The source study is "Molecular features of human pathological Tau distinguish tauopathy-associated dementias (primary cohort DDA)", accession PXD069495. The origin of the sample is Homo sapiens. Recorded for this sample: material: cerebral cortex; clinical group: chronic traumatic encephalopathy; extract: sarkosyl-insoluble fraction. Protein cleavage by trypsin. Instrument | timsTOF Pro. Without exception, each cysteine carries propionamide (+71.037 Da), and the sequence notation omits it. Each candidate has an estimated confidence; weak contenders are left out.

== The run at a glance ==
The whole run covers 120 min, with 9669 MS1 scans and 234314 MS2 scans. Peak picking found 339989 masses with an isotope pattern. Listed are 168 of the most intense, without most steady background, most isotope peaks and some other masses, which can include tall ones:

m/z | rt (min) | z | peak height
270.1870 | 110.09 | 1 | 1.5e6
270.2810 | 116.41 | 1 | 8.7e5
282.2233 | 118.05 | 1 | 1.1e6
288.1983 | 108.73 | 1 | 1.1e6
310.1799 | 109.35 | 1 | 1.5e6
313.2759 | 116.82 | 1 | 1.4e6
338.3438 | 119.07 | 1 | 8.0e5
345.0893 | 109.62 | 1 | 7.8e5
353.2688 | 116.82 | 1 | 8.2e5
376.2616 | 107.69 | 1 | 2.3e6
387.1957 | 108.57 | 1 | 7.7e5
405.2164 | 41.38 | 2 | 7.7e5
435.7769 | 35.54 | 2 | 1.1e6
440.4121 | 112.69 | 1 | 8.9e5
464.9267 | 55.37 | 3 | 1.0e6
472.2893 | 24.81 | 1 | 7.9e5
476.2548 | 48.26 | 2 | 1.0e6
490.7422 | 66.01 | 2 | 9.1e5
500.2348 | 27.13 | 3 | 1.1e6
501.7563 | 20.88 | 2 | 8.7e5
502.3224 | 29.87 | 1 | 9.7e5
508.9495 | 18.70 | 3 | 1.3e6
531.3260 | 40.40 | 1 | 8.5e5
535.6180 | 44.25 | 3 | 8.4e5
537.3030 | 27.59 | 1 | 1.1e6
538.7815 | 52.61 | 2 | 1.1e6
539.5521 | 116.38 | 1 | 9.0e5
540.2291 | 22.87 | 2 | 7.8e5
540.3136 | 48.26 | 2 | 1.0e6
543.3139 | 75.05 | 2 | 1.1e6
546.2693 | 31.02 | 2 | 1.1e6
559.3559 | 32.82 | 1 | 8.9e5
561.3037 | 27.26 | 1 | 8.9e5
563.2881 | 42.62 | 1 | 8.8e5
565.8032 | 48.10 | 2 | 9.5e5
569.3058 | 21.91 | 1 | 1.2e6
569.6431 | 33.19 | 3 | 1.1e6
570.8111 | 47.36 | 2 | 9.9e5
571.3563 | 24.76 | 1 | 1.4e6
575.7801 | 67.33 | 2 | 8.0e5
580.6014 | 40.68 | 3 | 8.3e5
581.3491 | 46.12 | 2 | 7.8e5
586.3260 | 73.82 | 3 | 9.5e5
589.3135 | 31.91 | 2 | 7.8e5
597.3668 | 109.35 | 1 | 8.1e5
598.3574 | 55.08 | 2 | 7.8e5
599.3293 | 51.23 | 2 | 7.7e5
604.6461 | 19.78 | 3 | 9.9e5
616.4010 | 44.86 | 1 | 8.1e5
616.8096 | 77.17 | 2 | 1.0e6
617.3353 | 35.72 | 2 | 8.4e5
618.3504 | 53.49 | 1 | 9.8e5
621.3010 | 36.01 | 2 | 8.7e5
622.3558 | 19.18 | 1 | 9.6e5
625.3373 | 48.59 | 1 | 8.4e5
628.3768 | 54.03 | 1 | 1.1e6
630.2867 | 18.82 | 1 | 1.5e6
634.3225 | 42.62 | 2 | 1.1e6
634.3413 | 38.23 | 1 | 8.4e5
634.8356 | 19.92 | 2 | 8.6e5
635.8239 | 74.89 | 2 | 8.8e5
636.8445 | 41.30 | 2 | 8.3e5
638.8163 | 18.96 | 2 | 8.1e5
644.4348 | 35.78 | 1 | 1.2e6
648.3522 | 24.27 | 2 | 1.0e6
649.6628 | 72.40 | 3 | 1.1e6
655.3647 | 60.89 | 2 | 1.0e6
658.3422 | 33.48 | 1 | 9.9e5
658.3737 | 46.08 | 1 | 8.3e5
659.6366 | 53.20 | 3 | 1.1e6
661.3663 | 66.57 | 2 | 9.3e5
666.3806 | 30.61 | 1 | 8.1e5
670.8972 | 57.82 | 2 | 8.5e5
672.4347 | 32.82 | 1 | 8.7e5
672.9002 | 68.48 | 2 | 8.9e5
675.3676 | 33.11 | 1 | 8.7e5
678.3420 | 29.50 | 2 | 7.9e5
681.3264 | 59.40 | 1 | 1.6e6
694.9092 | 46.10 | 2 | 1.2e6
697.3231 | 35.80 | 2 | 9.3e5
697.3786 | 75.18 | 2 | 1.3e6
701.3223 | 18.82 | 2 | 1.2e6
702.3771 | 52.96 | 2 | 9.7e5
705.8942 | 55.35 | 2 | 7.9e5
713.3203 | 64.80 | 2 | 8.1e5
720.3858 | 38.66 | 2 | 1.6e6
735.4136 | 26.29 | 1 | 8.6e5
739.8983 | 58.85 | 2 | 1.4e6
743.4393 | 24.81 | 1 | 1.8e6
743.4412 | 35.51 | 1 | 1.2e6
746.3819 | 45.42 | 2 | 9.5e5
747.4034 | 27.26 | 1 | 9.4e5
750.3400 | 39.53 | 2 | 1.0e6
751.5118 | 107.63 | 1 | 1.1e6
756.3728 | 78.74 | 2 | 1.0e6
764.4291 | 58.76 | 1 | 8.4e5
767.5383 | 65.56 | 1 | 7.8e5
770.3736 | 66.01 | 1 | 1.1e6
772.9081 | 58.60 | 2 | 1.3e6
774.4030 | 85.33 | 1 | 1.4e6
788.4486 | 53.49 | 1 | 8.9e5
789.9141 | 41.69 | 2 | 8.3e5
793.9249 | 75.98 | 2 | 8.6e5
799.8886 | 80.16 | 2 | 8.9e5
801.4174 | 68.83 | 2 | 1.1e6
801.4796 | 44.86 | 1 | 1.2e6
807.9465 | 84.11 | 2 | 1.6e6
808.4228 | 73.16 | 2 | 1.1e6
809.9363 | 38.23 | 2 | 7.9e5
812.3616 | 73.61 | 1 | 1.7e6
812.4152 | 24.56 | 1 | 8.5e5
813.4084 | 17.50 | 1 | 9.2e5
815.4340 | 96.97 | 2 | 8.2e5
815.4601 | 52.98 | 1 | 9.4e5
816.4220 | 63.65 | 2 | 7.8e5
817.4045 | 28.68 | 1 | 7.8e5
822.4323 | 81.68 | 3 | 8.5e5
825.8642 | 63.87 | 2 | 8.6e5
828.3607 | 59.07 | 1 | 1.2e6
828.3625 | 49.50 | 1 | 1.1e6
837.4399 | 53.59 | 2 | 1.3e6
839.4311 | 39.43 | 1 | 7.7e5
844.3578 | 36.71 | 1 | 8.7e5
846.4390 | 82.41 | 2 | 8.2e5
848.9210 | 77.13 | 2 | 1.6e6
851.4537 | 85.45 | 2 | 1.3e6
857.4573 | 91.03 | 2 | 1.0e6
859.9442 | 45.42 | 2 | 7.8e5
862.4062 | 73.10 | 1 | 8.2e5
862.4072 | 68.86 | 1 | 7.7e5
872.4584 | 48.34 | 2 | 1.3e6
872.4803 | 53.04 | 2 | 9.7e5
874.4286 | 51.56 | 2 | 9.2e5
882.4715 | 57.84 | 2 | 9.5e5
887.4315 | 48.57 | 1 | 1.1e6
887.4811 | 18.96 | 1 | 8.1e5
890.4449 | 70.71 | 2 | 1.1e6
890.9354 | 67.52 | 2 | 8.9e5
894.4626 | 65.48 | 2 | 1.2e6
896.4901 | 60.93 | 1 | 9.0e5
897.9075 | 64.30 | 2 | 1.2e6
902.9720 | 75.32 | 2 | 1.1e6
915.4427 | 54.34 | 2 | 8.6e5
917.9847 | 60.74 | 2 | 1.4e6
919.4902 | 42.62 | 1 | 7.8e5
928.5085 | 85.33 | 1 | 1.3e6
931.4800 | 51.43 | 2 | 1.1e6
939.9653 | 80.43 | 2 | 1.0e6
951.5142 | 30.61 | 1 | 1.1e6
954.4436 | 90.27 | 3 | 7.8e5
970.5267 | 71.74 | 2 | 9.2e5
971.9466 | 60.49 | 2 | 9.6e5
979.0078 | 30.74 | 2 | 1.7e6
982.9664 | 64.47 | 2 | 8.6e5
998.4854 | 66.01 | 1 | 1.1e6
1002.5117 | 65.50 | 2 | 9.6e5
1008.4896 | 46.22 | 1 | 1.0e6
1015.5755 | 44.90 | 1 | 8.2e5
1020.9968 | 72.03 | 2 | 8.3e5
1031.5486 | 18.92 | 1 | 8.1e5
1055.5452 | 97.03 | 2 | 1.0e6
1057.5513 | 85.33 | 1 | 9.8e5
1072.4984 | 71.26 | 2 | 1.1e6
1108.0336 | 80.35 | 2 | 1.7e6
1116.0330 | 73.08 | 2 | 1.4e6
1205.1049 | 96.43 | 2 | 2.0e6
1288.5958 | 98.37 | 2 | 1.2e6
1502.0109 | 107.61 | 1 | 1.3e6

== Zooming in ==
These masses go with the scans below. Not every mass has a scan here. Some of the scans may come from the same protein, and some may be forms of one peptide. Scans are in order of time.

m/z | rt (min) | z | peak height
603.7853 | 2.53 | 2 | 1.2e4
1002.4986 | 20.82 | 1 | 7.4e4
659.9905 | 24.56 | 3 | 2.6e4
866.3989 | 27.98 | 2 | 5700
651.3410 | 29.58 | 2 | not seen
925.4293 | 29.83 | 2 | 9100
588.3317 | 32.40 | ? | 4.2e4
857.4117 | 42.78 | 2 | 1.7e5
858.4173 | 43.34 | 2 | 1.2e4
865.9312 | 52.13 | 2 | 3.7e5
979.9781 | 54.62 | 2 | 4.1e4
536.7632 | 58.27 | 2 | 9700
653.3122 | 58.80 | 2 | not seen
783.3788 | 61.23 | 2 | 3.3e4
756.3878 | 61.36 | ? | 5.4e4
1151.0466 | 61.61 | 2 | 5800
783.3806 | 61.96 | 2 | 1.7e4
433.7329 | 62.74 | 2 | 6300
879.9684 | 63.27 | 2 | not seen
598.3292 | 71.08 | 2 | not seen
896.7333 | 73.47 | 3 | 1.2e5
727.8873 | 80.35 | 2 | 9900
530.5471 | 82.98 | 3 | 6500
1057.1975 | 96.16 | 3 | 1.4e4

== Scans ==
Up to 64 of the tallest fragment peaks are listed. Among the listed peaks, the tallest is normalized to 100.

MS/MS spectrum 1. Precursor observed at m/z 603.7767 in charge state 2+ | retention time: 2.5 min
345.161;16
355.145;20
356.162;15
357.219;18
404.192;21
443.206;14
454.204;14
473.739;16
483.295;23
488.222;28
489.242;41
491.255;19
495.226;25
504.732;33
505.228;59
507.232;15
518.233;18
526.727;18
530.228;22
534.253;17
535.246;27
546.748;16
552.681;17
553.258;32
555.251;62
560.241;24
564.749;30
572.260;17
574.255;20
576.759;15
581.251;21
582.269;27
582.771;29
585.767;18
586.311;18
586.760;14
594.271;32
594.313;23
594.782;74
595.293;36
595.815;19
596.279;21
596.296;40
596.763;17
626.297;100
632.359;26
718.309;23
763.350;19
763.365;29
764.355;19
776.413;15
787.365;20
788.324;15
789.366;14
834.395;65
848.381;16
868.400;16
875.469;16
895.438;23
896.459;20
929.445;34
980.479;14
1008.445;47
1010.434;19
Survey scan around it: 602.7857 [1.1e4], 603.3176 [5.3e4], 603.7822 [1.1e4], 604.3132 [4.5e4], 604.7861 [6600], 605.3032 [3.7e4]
Explained peaks:
m/z 345.161: a3
m/z 355.145: b3-H2O
m/z 489.242: y4
m/z 504.732: y8^2
m/z 553.258: a5
m/z 555.251: y9^2
m/z 581.251: b5
m/z 626.297: y5
m/z 718.309: b6
m/z 763.365: y6
m/z 834.395: y7
m/z 1008.445: y8
Suggested sequence: PTCAHHGQER
How sure: almost certain, 99%
Next best: none found

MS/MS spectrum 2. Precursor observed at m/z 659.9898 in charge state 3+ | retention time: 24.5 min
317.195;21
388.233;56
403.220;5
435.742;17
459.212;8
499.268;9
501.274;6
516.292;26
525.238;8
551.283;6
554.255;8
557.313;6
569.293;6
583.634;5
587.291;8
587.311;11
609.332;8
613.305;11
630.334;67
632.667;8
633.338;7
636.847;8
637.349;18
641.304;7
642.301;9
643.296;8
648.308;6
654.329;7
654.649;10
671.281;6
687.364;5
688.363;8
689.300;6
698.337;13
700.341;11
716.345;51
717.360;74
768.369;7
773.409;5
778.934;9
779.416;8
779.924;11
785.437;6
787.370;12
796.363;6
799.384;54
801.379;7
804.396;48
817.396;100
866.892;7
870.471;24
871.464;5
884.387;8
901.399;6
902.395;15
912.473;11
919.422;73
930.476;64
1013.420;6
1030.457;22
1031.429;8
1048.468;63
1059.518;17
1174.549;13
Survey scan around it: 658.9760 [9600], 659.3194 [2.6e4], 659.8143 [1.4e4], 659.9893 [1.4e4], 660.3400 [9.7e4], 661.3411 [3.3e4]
Explained peaks:
m/z 317.195: y3
m/z 388.233: y4
m/z 459.212: int. IEES
m/z 499.268: y5-NH3
m/z 516.292: y5
m/z 569.293: b5-H2O
m/z 587.311: b5
m/z 613.305: y6-NH3
m/z 630.334: y6
m/z 698.337: b6-H2O
m/z 700.341: y7-NH3
m/z 716.345: b6
m/z 717.360: y7
m/z 787.370: y8-NH3
m/z 799.384: b7-H2O
m/z 804.396: y8
m/z 817.396: b7
m/z 866.892: b16^2
m/z 901.399: y9-H2O
m/z 902.395: y9-NH3
m/z 912.473: b8-H2O
m/z 919.422: y9
m/z 930.476: b8
m/z 1030.457: y10-H2O
m/z 1031.429: y10-NH3
m/z 1048.468: y10
m/z 1059.518: b9
m/z 1174.549: b10
Suggested sequence: KIEESETIEDSSNQAAAR
How sure: almost certain, 99%
Next best: none found

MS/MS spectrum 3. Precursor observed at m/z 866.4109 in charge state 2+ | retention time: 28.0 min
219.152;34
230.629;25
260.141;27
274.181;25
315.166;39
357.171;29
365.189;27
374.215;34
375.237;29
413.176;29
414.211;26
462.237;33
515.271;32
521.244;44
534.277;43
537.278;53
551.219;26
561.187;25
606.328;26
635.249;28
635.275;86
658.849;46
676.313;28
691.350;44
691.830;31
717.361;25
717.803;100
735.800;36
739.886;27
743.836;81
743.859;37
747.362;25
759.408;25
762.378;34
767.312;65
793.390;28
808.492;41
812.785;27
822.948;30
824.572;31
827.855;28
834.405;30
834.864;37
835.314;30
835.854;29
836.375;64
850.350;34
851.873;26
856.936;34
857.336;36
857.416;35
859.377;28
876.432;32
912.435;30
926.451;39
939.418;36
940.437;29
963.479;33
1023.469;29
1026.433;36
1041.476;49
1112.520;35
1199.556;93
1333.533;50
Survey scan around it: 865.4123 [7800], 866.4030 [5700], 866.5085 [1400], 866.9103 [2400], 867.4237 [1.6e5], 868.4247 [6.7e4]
Explained peaks:
m/z 219.152: a2
m/z 315.166: int. VSQ
m/z 374.215: y3
m/z 462.237: b4
m/z 515.271: b5-H2O
m/z 521.244: y8^2
m/z 537.278: y4
m/z 691.350: b7
m/z 793.390: y6
m/z 857.416: prec-H2O^2
m/z 876.432: y7-CH4SO
m/z 939.418: b9
m/z 940.437: y7
m/z 1023.469: y8-H2O
m/z 1041.476: y8
m/z 1112.520: y9
m/z 1199.556: y10
Suggested sequence: FVSQASATM(ox)QQYAQR
How sure: almost certain, 99%
Next best: none found

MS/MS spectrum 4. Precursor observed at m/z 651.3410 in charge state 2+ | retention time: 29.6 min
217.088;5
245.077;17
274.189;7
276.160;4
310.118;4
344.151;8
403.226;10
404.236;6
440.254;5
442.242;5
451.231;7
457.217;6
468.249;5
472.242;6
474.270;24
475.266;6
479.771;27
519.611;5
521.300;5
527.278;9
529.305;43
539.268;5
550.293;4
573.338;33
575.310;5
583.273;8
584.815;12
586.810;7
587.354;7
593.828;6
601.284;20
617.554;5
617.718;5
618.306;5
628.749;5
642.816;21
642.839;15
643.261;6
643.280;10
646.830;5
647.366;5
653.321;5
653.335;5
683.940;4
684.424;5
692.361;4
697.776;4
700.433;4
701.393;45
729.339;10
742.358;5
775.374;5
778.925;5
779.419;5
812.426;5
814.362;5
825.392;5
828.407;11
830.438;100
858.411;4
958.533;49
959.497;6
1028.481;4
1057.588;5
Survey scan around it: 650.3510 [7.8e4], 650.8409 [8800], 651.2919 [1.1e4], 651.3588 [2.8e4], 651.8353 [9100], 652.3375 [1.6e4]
Explained peaks:
m/z 245.077: b2
m/z 274.189: y2
m/z 344.151: b3
m/z 403.226: y3
m/z 472.242: b4
m/z 474.270: y4
m/z 479.771: y8^2
m/z 529.305: y9^2
m/z 573.338: y5
m/z 583.273: b5-H2O
m/z 584.815: y10-H2O^2
m/z 593.828: y10^2
m/z 601.284: b5
m/z 642.816: prec-NH3^2
m/z 701.393: y6
m/z 729.339: b6
m/z 812.426: y7-H2O
m/z 828.407: b7
m/z 830.438: y7
m/z 958.533: y8
m/z 1028.481: b9
m/z 1057.588: y9
Suggested sequence: DEVKEQVAEVR
How sure: almost certain, 99%
Next best: none found

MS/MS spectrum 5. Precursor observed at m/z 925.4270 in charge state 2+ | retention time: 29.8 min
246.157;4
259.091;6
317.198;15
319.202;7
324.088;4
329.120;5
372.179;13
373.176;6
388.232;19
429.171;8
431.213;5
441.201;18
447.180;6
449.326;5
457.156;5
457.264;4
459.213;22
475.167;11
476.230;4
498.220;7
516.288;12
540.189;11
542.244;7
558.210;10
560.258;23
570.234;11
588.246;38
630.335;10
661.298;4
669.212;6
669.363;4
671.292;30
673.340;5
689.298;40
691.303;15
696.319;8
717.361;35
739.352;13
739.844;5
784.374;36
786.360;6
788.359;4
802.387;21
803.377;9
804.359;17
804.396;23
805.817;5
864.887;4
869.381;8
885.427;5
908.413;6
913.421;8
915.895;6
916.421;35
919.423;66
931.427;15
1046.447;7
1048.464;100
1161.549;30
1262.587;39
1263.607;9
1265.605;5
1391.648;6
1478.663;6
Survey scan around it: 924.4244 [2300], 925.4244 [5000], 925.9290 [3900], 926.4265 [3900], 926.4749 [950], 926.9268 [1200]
Compared with scan 2, the neutral mass is about 128.11 Da lighter. Shared peaks include scan 2's y3, y4, y5, y6, y7, y8, y9 and y10. Moved by the same mass: scan 2's b5 to 459.213 (b4 here), b6 to 588.246 (b5 here), b7 to 689.298 (b6 here), b9 to 931.427 (b8 here), b10 to 1046.447 (b9 here).
Explained peaks:
m/z 246.157: y2
m/z 259.091: int. EE
m/z 317.198: y3
m/z 372.179: b3
m/z 388.232: y4
m/z 431.213: a4
m/z 441.201: b4-H2O
m/z 459.213: b4
m/z 475.167: int. EESE
m/z 516.288: y5
m/z 560.258: a5
m/z 570.234: b5-H2O
m/z 588.246: b5
m/z 630.335: y6
m/z 671.292: b6-H2O
m/z 689.298: b6
m/z 696.319: y13^2
m/z 717.361: y7
m/z 739.844: y14^2
m/z 784.374: b7-H2O
m/z 802.387: b7
m/z 804.359: y15^2
m/z 804.396: y8
m/z 913.421: b8-H2O
m/z 916.421: prec-H2O^2
m/z 919.423: y9
m/z 931.427: b8
m/z 1046.447: b9
m/z 1048.464: y10
m/z 1161.549: y11
m/z 1262.587: y12
m/z 1391.648: y13
m/z 1478.663: y14
Suggested sequence: IEESETIEDSSNQAAAR
How sure: almost certain, 99%
Next best: none found

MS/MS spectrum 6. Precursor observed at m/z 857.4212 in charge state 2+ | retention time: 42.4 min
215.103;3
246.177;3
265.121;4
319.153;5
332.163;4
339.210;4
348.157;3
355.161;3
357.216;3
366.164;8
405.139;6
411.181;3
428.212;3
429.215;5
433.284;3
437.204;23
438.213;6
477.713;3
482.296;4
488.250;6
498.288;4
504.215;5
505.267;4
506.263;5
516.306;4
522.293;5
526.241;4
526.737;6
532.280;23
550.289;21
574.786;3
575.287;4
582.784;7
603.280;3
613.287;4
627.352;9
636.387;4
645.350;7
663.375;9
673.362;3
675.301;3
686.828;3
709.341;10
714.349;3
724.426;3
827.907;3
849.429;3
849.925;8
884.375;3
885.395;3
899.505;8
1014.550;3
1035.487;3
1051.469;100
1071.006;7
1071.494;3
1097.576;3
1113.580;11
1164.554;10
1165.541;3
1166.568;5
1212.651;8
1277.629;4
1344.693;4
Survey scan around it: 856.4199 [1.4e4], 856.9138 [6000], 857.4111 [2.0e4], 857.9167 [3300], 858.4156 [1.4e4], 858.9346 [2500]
Explained peaks:
m/z 348.157: b3-H2O
m/z 366.164: b3
m/z 437.204: b4
m/z 477.713: y9^2
m/z 522.293: a5
m/z 526.241: y10^2
m/z 532.280: b5-H2O
m/z 550.289: b5
m/z 582.784: y11^2
m/z 645.350: b6-H2O
m/z 663.375: b6
m/z 709.341: y7
m/z 1051.469: y10
m/z 1164.554: y11
m/z 1277.629: y12
Suggested sequence: TTYALLPACGPHGDAR
How sure: highly likely, 90%
Next best: none found

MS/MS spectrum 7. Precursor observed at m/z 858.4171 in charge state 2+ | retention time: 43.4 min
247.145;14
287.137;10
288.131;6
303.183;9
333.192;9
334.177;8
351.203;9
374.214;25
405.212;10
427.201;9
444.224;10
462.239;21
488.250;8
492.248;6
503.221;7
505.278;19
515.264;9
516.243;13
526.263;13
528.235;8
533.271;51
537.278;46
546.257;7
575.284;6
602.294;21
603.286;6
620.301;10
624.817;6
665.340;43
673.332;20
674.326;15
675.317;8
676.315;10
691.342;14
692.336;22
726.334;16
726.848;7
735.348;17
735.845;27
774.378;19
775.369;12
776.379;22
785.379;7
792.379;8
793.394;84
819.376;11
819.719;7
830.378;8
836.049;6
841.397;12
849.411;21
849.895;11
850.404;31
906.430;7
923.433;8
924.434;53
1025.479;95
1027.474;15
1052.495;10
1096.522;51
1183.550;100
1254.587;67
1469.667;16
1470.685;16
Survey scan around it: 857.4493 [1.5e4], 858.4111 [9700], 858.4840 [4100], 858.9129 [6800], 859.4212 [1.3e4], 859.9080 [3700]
Against scan 3, this peptide measures about 15.99 Da lighter. The peaks in common include scan 3's b4, b7, y3, y4 and y6. Moved by the same mass: scan 3's b9 to 923.433, y7 to 924.434, y8 to 1025.479, y9 to 1096.522, y10 to 1183.550.
Explained peaks:
m/z 247.145: b2
m/z 287.137: int. SQA
m/z 303.183: y2
m/z 334.177: b3
m/z 374.214: y3
m/z 444.224: b4-H2O
m/z 462.239: b4
m/z 505.278: a5
m/z 515.264: b5-H2O
m/z 516.243: b5-NH3
m/z 533.271: b5
m/z 537.278: y4
m/z 602.294: b6-H2O
m/z 603.286: b6-NH3
m/z 620.301: b6
m/z 665.340: y5
m/z 673.332: b7-H2O
m/z 674.326: b7-NH3
m/z 691.342: b7
m/z 726.334: y13-H2O^2
m/z 735.348: y13^2
m/z 735.845: y13^2+i
m/z 774.378: b8-H2O
m/z 775.369: b8-NH3
m/z 776.379: y6-NH3
m/z 792.379: b8
m/z 793.394: y6
m/z 849.411: prec-H2O^2
m/z 849.895: prec-NH3^2
m/z 923.433: b9
m/z 924.434: y7
m/z 1025.479: y8
m/z 1096.522: y9
m/z 1183.550: y10
m/z 1254.587: y11
m/z 1469.667: y13
Suggested sequence: FVSQASATMQQYAQR
How sure: almost certain, 99%
Next best: none found

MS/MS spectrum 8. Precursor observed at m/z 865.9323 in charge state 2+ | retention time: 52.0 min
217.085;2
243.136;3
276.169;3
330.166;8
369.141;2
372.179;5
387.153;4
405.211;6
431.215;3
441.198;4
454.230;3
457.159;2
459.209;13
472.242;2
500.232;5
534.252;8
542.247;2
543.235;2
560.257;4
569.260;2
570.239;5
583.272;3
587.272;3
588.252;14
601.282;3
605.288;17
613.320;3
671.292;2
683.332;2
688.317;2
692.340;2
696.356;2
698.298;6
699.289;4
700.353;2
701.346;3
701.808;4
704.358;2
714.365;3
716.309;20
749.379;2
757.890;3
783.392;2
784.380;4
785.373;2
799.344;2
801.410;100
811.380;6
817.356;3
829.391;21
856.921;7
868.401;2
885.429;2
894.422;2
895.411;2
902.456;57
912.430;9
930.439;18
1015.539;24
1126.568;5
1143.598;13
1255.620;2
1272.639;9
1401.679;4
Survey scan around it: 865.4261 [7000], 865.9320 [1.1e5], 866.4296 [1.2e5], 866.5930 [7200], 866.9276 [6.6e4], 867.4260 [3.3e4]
Explained peaks:
m/z 217.085: b2
m/z 243.136: int. EL
m/z 276.169: y2
m/z 330.166: b3
m/z 369.141: int. EEQ-H2O
m/z 372.179: int. ELE
m/z 387.153: int. EEQ
m/z 405.211: y3
m/z 431.215: a4
m/z 441.198: b4-H2O
m/z 459.209: b4
m/z 472.242: int. EQLT
m/z 500.232: int. LEEQ
m/z 534.252: y4
m/z 560.257: a5
m/z 570.239: b5-H2O
m/z 587.272: y5-H2O
m/z 588.252: b5
m/z 605.288: y5
m/z 688.317: a6
m/z 692.340: y12-H2O^2
m/z 698.298: b6-H2O
m/z 699.289: b6-NH3
m/z 701.346: y12^2
m/z 704.358: y6
m/z 716.309: b6
m/z 749.379: y13-NH3^2
m/z 757.890: y13^2
m/z 783.392: y7-H2O
m/z 784.380: y7-NH3
m/z 801.410: y7
m/z 811.380: b7-H2O
m/z 829.391: b7
m/z 856.921: prec-H2O^2
m/z 885.429: y8-NH3
m/z 902.456: y8
m/z 912.430: b8-H2O
m/z 930.439: b8
m/z 1015.539: y9
m/z 1126.568: b10
m/z 1143.598: y10
m/z 1255.620: y11-NH3
m/z 1272.639: y11
m/z 1401.679: y12
Suggested sequence: SELEEQLTPVAEETR
How sure: almost certain, 99%
Next best: none found

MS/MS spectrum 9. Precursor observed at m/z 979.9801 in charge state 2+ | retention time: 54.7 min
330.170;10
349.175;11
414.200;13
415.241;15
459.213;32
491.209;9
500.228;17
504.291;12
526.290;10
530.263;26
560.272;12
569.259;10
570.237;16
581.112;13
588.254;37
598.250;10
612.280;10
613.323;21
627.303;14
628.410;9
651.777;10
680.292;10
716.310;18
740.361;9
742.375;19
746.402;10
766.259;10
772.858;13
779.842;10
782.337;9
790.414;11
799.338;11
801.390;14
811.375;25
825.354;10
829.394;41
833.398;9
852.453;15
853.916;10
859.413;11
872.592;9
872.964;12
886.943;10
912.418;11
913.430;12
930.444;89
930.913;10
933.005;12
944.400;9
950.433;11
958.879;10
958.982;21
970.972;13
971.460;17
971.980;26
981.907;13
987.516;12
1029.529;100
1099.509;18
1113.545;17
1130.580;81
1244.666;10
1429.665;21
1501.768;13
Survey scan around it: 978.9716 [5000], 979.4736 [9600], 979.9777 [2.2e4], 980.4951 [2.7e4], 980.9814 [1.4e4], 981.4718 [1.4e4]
Relative to scan 8, this peptide measures about 228.10 Da heavier. Recurring here: that scan's b3, b4, b5, b6, b7 and b8. Shifted by that mass: that scan's y5 to 833.398 (y7 here).
Explained peaks:
m/z 330.170: b3
m/z 459.213: b4
m/z 504.291: y4
m/z 570.237: b5-H2O
m/z 588.254: b5
m/z 613.323: y11-H2O^2
m/z 627.303: int. PVAEET
m/z 716.310: b6
m/z 742.375: y13-NH3^2
m/z 811.375: b7-H2O
m/z 829.394: b7
m/z 833.398: y7
m/z 912.418: b8-H2O
m/z 913.430: b8-NH3
m/z 930.444: b8
m/z 970.972: prec-H2O^2
m/z 971.460: prec-NH3^2
m/z 1029.529: y9
m/z 1113.545: y10-NH3
m/z 1130.580: y10
Suggested sequence: SELEEQLTPVAEETR(cit)AR
How sure: more likely than not, 75%
Next best: SELEEQLTPVAEETRAR(cit) (less likely, 15%)
The fragments leave the site open.

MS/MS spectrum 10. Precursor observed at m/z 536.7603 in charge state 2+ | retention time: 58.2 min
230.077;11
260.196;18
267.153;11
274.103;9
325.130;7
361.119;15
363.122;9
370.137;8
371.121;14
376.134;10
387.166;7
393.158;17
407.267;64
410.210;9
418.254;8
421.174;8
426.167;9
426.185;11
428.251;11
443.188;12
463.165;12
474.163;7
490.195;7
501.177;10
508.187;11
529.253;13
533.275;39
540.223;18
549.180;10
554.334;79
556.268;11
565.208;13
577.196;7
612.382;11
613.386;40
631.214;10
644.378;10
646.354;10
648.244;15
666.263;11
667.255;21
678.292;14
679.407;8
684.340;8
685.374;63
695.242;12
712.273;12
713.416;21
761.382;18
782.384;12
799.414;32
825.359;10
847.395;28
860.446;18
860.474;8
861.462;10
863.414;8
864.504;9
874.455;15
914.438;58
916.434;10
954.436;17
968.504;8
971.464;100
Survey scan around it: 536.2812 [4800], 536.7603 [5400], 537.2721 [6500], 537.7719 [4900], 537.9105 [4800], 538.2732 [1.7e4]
Explained peaks:
m/z 230.077: int. DN
m/z 260.196: y2
m/z 274.103: b3
m/z 361.119: int. DNM
m/z 370.137: b4-H2O
m/z 371.121: b4-NH3
m/z 393.158: int. NMF
m/z 407.267: y3
m/z 426.185: int. MFF
m/z 501.177: b5-H2O
m/z 508.187: int. DNMF
m/z 540.223: int. NMFF
m/z 554.334: y4
m/z 648.244: b6-H2O
m/z 666.263: b6
m/z 685.374: y5
m/z 782.384: y6-NH3
m/z 799.414: y6
m/z 914.438: y7
m/z 954.436: y8-NH3
m/z 971.464: y8
Suggested sequence: TGDNMFFIK
How sure: almost certain, 99%
Next best: none found

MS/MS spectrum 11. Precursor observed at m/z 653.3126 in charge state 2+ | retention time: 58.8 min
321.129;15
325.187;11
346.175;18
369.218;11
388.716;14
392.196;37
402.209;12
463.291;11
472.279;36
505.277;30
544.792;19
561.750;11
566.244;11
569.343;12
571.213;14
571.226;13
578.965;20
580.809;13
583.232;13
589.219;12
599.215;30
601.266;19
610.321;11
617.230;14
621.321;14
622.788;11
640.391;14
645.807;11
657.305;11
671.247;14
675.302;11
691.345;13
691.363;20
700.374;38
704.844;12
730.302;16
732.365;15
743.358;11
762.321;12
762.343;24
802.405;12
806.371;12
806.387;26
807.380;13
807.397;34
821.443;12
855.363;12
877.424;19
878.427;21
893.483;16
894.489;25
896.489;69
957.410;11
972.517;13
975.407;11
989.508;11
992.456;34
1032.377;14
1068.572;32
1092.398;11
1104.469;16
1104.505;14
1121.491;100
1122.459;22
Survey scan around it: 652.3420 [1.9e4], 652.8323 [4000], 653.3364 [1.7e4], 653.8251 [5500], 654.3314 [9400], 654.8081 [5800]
Explained peaks:
m/z 392.196: y3
m/z 505.277: y4
m/z 691.363: y5
m/z 806.387: y6
m/z 877.424: y7
m/z 878.427: y7+i
m/z 992.456: y8
m/z 1104.469: y9-NH3
m/z 1121.491: y9
Suggested sequence: AIEDADWIMNK
How sure: almost certain, 99%
Next best: none found

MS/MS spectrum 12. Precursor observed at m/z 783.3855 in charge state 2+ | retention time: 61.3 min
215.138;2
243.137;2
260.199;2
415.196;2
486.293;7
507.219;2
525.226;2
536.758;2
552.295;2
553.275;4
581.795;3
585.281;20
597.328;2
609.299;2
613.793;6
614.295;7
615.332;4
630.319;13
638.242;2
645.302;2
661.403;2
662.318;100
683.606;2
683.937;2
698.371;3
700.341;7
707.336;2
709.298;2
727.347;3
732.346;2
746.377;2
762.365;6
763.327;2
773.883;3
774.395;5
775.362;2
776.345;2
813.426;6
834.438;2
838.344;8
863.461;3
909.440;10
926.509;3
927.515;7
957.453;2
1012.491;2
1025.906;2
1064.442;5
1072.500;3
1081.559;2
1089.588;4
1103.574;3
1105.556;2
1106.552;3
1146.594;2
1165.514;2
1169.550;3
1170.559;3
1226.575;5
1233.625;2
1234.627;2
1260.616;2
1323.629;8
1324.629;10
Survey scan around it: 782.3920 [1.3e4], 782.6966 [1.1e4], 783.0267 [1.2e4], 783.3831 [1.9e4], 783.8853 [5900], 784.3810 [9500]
Explained peaks:
m/z 215.138: a2
m/z 243.137: b2
m/z 260.199: y2
m/z 415.196: int. PGPY
m/z 486.293: y4
m/z 536.758: y8^2
m/z 581.795: y10-CH4SO^2
m/z 585.281: y9^2
m/z 597.328: y5-H2O
m/z 613.793: y10^2
m/z 614.295: y10^2+i
m/z 615.332: y5
m/z 630.319: y11-CH4SO^2
m/z 662.318: y11^2
m/z 698.371: y6-CH4SO
m/z 709.298: int. PGPYFM(ox)
m/z 762.365: y6
m/z 909.440: y7
m/z 1072.500: y8
m/z 1105.556: y9-CH4SO
m/z 1106.552: y9-CH4SO+i
m/z 1169.550: y9
m/z 1170.559: y9+i
m/z 1226.575: y10
m/z 1323.629: y11
m/z 1324.629: y11+i
Suggested sequence: IEPGPYFM(ox)EPEIK
How sure: almost certain, 99%
Next best: none found

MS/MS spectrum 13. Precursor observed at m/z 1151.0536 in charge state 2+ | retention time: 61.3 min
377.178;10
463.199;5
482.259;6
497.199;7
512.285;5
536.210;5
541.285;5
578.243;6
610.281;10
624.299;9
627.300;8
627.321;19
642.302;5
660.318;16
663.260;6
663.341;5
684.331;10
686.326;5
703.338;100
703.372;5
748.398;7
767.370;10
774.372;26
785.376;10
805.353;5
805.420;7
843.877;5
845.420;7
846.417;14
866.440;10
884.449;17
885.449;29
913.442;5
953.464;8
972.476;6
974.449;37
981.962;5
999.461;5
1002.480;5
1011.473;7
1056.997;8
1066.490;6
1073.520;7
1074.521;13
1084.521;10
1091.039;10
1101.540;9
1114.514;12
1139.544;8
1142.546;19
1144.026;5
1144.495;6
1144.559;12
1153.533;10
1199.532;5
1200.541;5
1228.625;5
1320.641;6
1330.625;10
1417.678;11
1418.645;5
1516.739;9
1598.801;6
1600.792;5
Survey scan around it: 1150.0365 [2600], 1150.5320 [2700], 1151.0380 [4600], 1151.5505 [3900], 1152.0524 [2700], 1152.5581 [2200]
Explained peaks: -
Suggested sequence: unassigned

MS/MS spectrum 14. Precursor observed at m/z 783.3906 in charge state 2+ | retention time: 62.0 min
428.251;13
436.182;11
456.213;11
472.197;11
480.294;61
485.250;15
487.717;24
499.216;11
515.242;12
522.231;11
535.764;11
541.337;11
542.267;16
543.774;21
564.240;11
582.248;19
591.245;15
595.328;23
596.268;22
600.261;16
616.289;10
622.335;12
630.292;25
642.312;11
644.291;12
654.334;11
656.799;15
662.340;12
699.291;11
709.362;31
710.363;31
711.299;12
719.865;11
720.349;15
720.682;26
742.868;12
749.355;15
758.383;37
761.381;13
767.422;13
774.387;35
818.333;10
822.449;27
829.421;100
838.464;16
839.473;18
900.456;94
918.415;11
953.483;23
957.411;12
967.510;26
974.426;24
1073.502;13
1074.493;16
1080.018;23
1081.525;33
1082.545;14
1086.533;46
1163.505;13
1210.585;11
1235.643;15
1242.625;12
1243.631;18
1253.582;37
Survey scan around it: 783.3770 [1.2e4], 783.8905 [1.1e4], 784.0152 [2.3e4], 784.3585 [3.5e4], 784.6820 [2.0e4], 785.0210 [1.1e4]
Explained peaks:
m/z 596.268: b6-NH3
m/z 622.335: y5
m/z 709.362: y6
m/z 710.363: y13-H2O^2
m/z 774.387: prec-H2O^2
m/z 822.449: y7
m/z 953.483: y8
m/z 1081.525: y9
m/z 1253.582: y11
Suggested sequence: QAIGDQMLSYNLGR
How sure: highly likely, 90%
Next best: none found
Probable second peptide in the scan: TSPTQESCTVGVWAAYDPVHK, charge 3, m/z 783.05; its peaks: y4 480.294, b5 515.242, y6 758.383, y7 829.421, y8 900.456, y9 1086.533, y11 1242.625

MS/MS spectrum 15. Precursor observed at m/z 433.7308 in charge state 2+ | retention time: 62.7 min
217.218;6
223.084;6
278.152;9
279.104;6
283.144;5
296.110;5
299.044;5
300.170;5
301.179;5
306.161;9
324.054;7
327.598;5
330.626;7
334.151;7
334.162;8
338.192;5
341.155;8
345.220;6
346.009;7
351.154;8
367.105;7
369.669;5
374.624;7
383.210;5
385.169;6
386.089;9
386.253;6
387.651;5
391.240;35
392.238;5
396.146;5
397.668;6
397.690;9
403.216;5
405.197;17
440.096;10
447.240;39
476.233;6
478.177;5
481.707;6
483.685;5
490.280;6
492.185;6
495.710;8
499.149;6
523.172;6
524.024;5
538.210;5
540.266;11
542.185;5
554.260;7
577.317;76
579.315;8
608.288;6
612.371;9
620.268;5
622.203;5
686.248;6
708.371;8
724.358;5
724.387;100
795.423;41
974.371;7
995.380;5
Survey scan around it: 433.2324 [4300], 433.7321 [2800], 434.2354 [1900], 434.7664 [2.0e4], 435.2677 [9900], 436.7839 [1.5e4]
Explained peaks:
m/z 278.152: y2
m/z 391.240: y3
m/z 447.240: int. FWL
m/z 476.233: b4
m/z 577.317: y4
m/z 724.387: y5
m/z 795.423: y6
Suggested sequence: AAFWLMK
How sure: almost certain, 98%
Next best: none found

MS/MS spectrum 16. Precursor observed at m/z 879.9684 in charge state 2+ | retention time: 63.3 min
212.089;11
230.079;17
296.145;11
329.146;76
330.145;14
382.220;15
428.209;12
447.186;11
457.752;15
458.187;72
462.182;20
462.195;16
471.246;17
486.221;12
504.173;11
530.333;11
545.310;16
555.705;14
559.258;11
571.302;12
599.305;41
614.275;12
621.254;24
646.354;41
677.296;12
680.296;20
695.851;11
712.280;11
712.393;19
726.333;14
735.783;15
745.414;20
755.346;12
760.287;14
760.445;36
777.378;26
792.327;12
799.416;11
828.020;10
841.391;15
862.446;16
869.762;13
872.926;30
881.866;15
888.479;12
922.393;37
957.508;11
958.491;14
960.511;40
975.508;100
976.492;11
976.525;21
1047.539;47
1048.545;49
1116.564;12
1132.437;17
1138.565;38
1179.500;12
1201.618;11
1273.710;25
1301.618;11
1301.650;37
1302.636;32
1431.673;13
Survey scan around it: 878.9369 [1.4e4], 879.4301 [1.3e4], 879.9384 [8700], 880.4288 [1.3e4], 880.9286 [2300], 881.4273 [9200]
Explained peaks:
m/z 486.221: b4
m/z 545.310: y4
m/z 599.305: b5
m/z 646.354: y5
m/z 712.393: b6
m/z 745.414: y6
m/z 799.416: b7
m/z 960.511: y8
m/z 1047.539: y9
m/z 1048.545: y9+i
m/z 1273.710: y11
Suggested sequence: VQEELLSSQVTQELR
How sure: almost certain, 99%
Next best: none found

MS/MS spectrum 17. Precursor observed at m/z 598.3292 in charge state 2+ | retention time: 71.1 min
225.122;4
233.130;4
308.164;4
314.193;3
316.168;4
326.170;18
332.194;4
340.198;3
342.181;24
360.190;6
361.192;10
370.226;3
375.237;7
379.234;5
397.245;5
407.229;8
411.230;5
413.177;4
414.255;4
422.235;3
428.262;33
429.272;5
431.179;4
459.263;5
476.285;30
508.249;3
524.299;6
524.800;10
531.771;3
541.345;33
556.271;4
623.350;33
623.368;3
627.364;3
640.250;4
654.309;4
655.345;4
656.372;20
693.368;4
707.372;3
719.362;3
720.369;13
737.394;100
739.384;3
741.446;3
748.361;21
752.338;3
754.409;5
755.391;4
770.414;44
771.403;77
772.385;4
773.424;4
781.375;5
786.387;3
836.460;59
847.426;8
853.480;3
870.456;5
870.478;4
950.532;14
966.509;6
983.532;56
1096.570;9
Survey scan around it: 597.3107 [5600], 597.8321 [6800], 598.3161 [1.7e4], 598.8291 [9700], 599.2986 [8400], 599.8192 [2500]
Explained peaks: -
Suggested sequence: not identified

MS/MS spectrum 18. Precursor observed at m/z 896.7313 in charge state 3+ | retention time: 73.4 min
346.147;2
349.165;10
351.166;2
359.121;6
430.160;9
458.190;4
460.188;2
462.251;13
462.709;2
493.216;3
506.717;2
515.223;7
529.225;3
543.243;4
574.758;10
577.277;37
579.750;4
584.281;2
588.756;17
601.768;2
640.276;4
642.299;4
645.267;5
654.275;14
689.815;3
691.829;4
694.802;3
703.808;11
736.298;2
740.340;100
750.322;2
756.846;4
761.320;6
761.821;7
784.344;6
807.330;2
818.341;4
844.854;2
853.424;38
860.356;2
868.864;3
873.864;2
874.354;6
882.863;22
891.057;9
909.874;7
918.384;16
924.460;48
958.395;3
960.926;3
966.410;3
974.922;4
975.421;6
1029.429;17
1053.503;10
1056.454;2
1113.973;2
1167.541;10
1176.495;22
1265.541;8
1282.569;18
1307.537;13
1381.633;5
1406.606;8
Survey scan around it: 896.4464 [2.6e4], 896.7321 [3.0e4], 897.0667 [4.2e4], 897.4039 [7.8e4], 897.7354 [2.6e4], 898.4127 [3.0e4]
Explained peaks:
m/z 584.281: b10^2
m/z 694.802: y12-H2O^2
m/z 703.808: y12^2
m/z 761.320: y13^2
m/z 761.821: y13^2+i
m/z 891.057: prec-NH3^3
m/z 1167.541: b10
m/z 1265.541: b11-NH3
m/z 1282.569: b11
m/z 1406.606: y12
Suggested sequence: TTSVSKM(ox)ERMDSSLPEEEEDEDK
How sure: about even, 45%
Next best: TTSVSKMERM(ox)DSSLPEEEEDEDK (less likely, 15%); another sequence or form (about even, 40%)
The fragments leave the site open.

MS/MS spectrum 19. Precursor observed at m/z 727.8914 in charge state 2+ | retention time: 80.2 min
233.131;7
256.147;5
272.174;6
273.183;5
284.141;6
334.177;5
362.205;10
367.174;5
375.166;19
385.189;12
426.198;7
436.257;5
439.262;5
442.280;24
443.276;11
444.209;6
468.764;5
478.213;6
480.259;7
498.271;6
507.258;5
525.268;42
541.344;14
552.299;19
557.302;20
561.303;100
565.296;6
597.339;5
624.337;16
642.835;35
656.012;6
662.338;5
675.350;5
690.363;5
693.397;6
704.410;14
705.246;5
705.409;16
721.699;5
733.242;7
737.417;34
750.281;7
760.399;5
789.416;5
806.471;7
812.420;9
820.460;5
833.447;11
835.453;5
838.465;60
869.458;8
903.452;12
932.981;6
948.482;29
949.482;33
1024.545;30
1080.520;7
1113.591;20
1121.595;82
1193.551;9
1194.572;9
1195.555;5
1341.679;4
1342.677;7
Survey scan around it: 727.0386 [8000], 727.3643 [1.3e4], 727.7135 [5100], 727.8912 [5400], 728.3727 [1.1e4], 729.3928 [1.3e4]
Explained peaks:
m/z 284.141: int. PW
m/z 334.177: b3
m/z 362.205: y4
m/z 367.174: int. PWT-H2O
m/z 385.189: int. PWT
m/z 498.271: int. PWTL
m/z 507.258: y5-H2O
m/z 525.268: y5
m/z 552.299: y10-H2O^2
m/z 561.303: y10^2
m/z 597.339: int. PWTLV
m/z 624.337: y6
m/z 642.835: y11^2
m/z 662.338: y12-H2O^2
m/z 737.417: y7
m/z 760.399: int. PWTLVY
m/z 820.460: y8-H2O
m/z 838.465: y8
m/z 1024.545: y9
m/z 1121.595: y10
m/z 1341.679: y12
m/z 1342.677: y12+i
Suggested sequence: IGYPWTLVYGTGK
How sure: almost certain, 99%
Next best: none found

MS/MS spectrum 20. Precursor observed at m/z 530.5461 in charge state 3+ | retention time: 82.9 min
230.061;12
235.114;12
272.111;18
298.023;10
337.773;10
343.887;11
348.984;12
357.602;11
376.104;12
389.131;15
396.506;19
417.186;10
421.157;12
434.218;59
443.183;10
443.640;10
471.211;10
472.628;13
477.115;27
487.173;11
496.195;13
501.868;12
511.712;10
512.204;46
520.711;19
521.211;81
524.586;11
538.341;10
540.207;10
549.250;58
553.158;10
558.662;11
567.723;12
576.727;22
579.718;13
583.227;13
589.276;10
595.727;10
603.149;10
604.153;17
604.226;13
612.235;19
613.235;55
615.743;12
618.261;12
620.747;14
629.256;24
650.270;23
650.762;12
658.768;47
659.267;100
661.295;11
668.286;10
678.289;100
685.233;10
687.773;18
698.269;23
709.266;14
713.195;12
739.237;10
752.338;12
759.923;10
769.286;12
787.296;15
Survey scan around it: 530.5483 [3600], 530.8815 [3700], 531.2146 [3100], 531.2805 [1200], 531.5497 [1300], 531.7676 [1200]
Explained peaks:
m/z 417.186: y3-NH3
m/z 434.218: y3
m/z 549.250: y4
m/z 576.727: y9-NH3^2
m/z 603.149: b4
m/z 658.768: y10^2
m/z 678.289: y5
Suggested sequence: SWFEPLVEDMQR + an iron(III) ion in place of three protons (+52.911 Da) (site open)
How sure: about even, 40%
Next best: another sequence or form (about even, 60%)

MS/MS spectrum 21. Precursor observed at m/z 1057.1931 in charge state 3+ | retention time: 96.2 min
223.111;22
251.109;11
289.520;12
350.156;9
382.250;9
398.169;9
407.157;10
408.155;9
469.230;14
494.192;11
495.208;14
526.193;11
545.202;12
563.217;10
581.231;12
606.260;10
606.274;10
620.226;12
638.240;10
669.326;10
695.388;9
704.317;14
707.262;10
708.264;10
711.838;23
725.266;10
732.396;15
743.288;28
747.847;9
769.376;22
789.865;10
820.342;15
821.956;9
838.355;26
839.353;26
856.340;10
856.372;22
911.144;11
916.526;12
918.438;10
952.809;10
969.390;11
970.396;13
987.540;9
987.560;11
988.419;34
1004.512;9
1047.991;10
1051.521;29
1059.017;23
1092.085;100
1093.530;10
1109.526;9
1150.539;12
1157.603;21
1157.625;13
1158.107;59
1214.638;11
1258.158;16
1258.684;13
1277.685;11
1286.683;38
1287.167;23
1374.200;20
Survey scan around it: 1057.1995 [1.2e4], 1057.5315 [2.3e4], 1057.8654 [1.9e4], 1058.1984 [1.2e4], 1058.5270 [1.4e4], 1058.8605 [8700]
Explained peaks:
m/z 732.396: y6
m/z 1047.991: b20^2
m/z 1109.526: b9
Suggested sequence: QFNAKM(ox)LEMAQANSAGISDAVSRLETNQK as its M+1 isotope
How sure: less likely, 25%
Next best: QFNAKMLEM(ox)AQANSAGISDAVSRLETNQK as its M+1 isotope (less likely, 15%); another sequence or form (about even, 60%)
The fragments leave the site open.

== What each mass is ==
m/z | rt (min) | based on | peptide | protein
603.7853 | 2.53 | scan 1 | PTCAHHGQER | HECW2
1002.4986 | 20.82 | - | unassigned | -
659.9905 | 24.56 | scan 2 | KIEESETIEDSSNQAAAR | OXR1
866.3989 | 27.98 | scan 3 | FVSQASATM(ox)QQYAQR | OXR1
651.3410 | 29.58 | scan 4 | DEVKEQVAEVR | APOE
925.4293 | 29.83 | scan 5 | IEESETIEDSSNQAAAR | OXR1
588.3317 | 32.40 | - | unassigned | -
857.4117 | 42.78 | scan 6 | TTYALLPACGPHGDAR | NACAD
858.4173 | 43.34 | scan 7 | FVSQASATMQQYAQR | OXR1
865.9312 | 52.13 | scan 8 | SELEEQLTPVAEETR | APOE
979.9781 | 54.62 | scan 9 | SELEEQLTPVAEETR(cit)AR (site uncertain) | APOE
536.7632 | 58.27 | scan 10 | TGDNMFFIK | OXR1
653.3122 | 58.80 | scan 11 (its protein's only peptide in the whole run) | AIEDADWIMNK | LYRM9 (rests on one peptide)
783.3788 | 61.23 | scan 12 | IEPGPYFM(ox)EPEIK | HECW2
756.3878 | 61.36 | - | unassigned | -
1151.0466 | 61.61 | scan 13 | unassigned | -
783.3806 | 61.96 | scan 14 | QAIGDQMLSYNLGR | HECW2
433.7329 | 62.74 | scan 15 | AAFWLMK | RMDN1
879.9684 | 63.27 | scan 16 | VQEELLSSQVTQELR | APOE
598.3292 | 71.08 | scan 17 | unassigned | -
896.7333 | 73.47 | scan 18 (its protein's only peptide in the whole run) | TTSVSKM(ox)ERMDSSLPEEEEDEDK (only a guess) | MAGI3, if the peptide is right (rests on one peptide)
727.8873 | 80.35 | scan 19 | IGYPWTLVYGTGK | OXR1
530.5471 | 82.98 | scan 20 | SWFEPLVEDMQR and an iron(III) ion in place of three protons (+52.911 Da), position not fixed by the fragments (only a guess) | APOE, if the peptide is right
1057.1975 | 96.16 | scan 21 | QFNAKM(ox)LEMAQANSAGISDAVSRLETNQK as its M+1 isotope (only a guess) | GOLGA4, if the peptide is right

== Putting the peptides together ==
- Scans 1, 12 and 14: 3 peptides of E3 ubiquitin-protein ligase HECW2 (HECW2, Q9P2P5). These scans cover residues 125-137, 222-231 and 292-305 of its 1572 residues.
- Scans 2, 3, 5, 7, 10 and 19: 5 peptides of Oxidation resistance protein 1 (OXR1, Q8N573). These scans cover residues 571-585, 633-650, 732-744 and 810-818 of its 874 residues.
- Scans 4, 8, 9 and 16: 4 peptides of Apolipoprotein E (APOE, P02649). These scans cover residues 65-79, 94-110 and 248-258 of its 317 residues. Scan 20 may belong here too.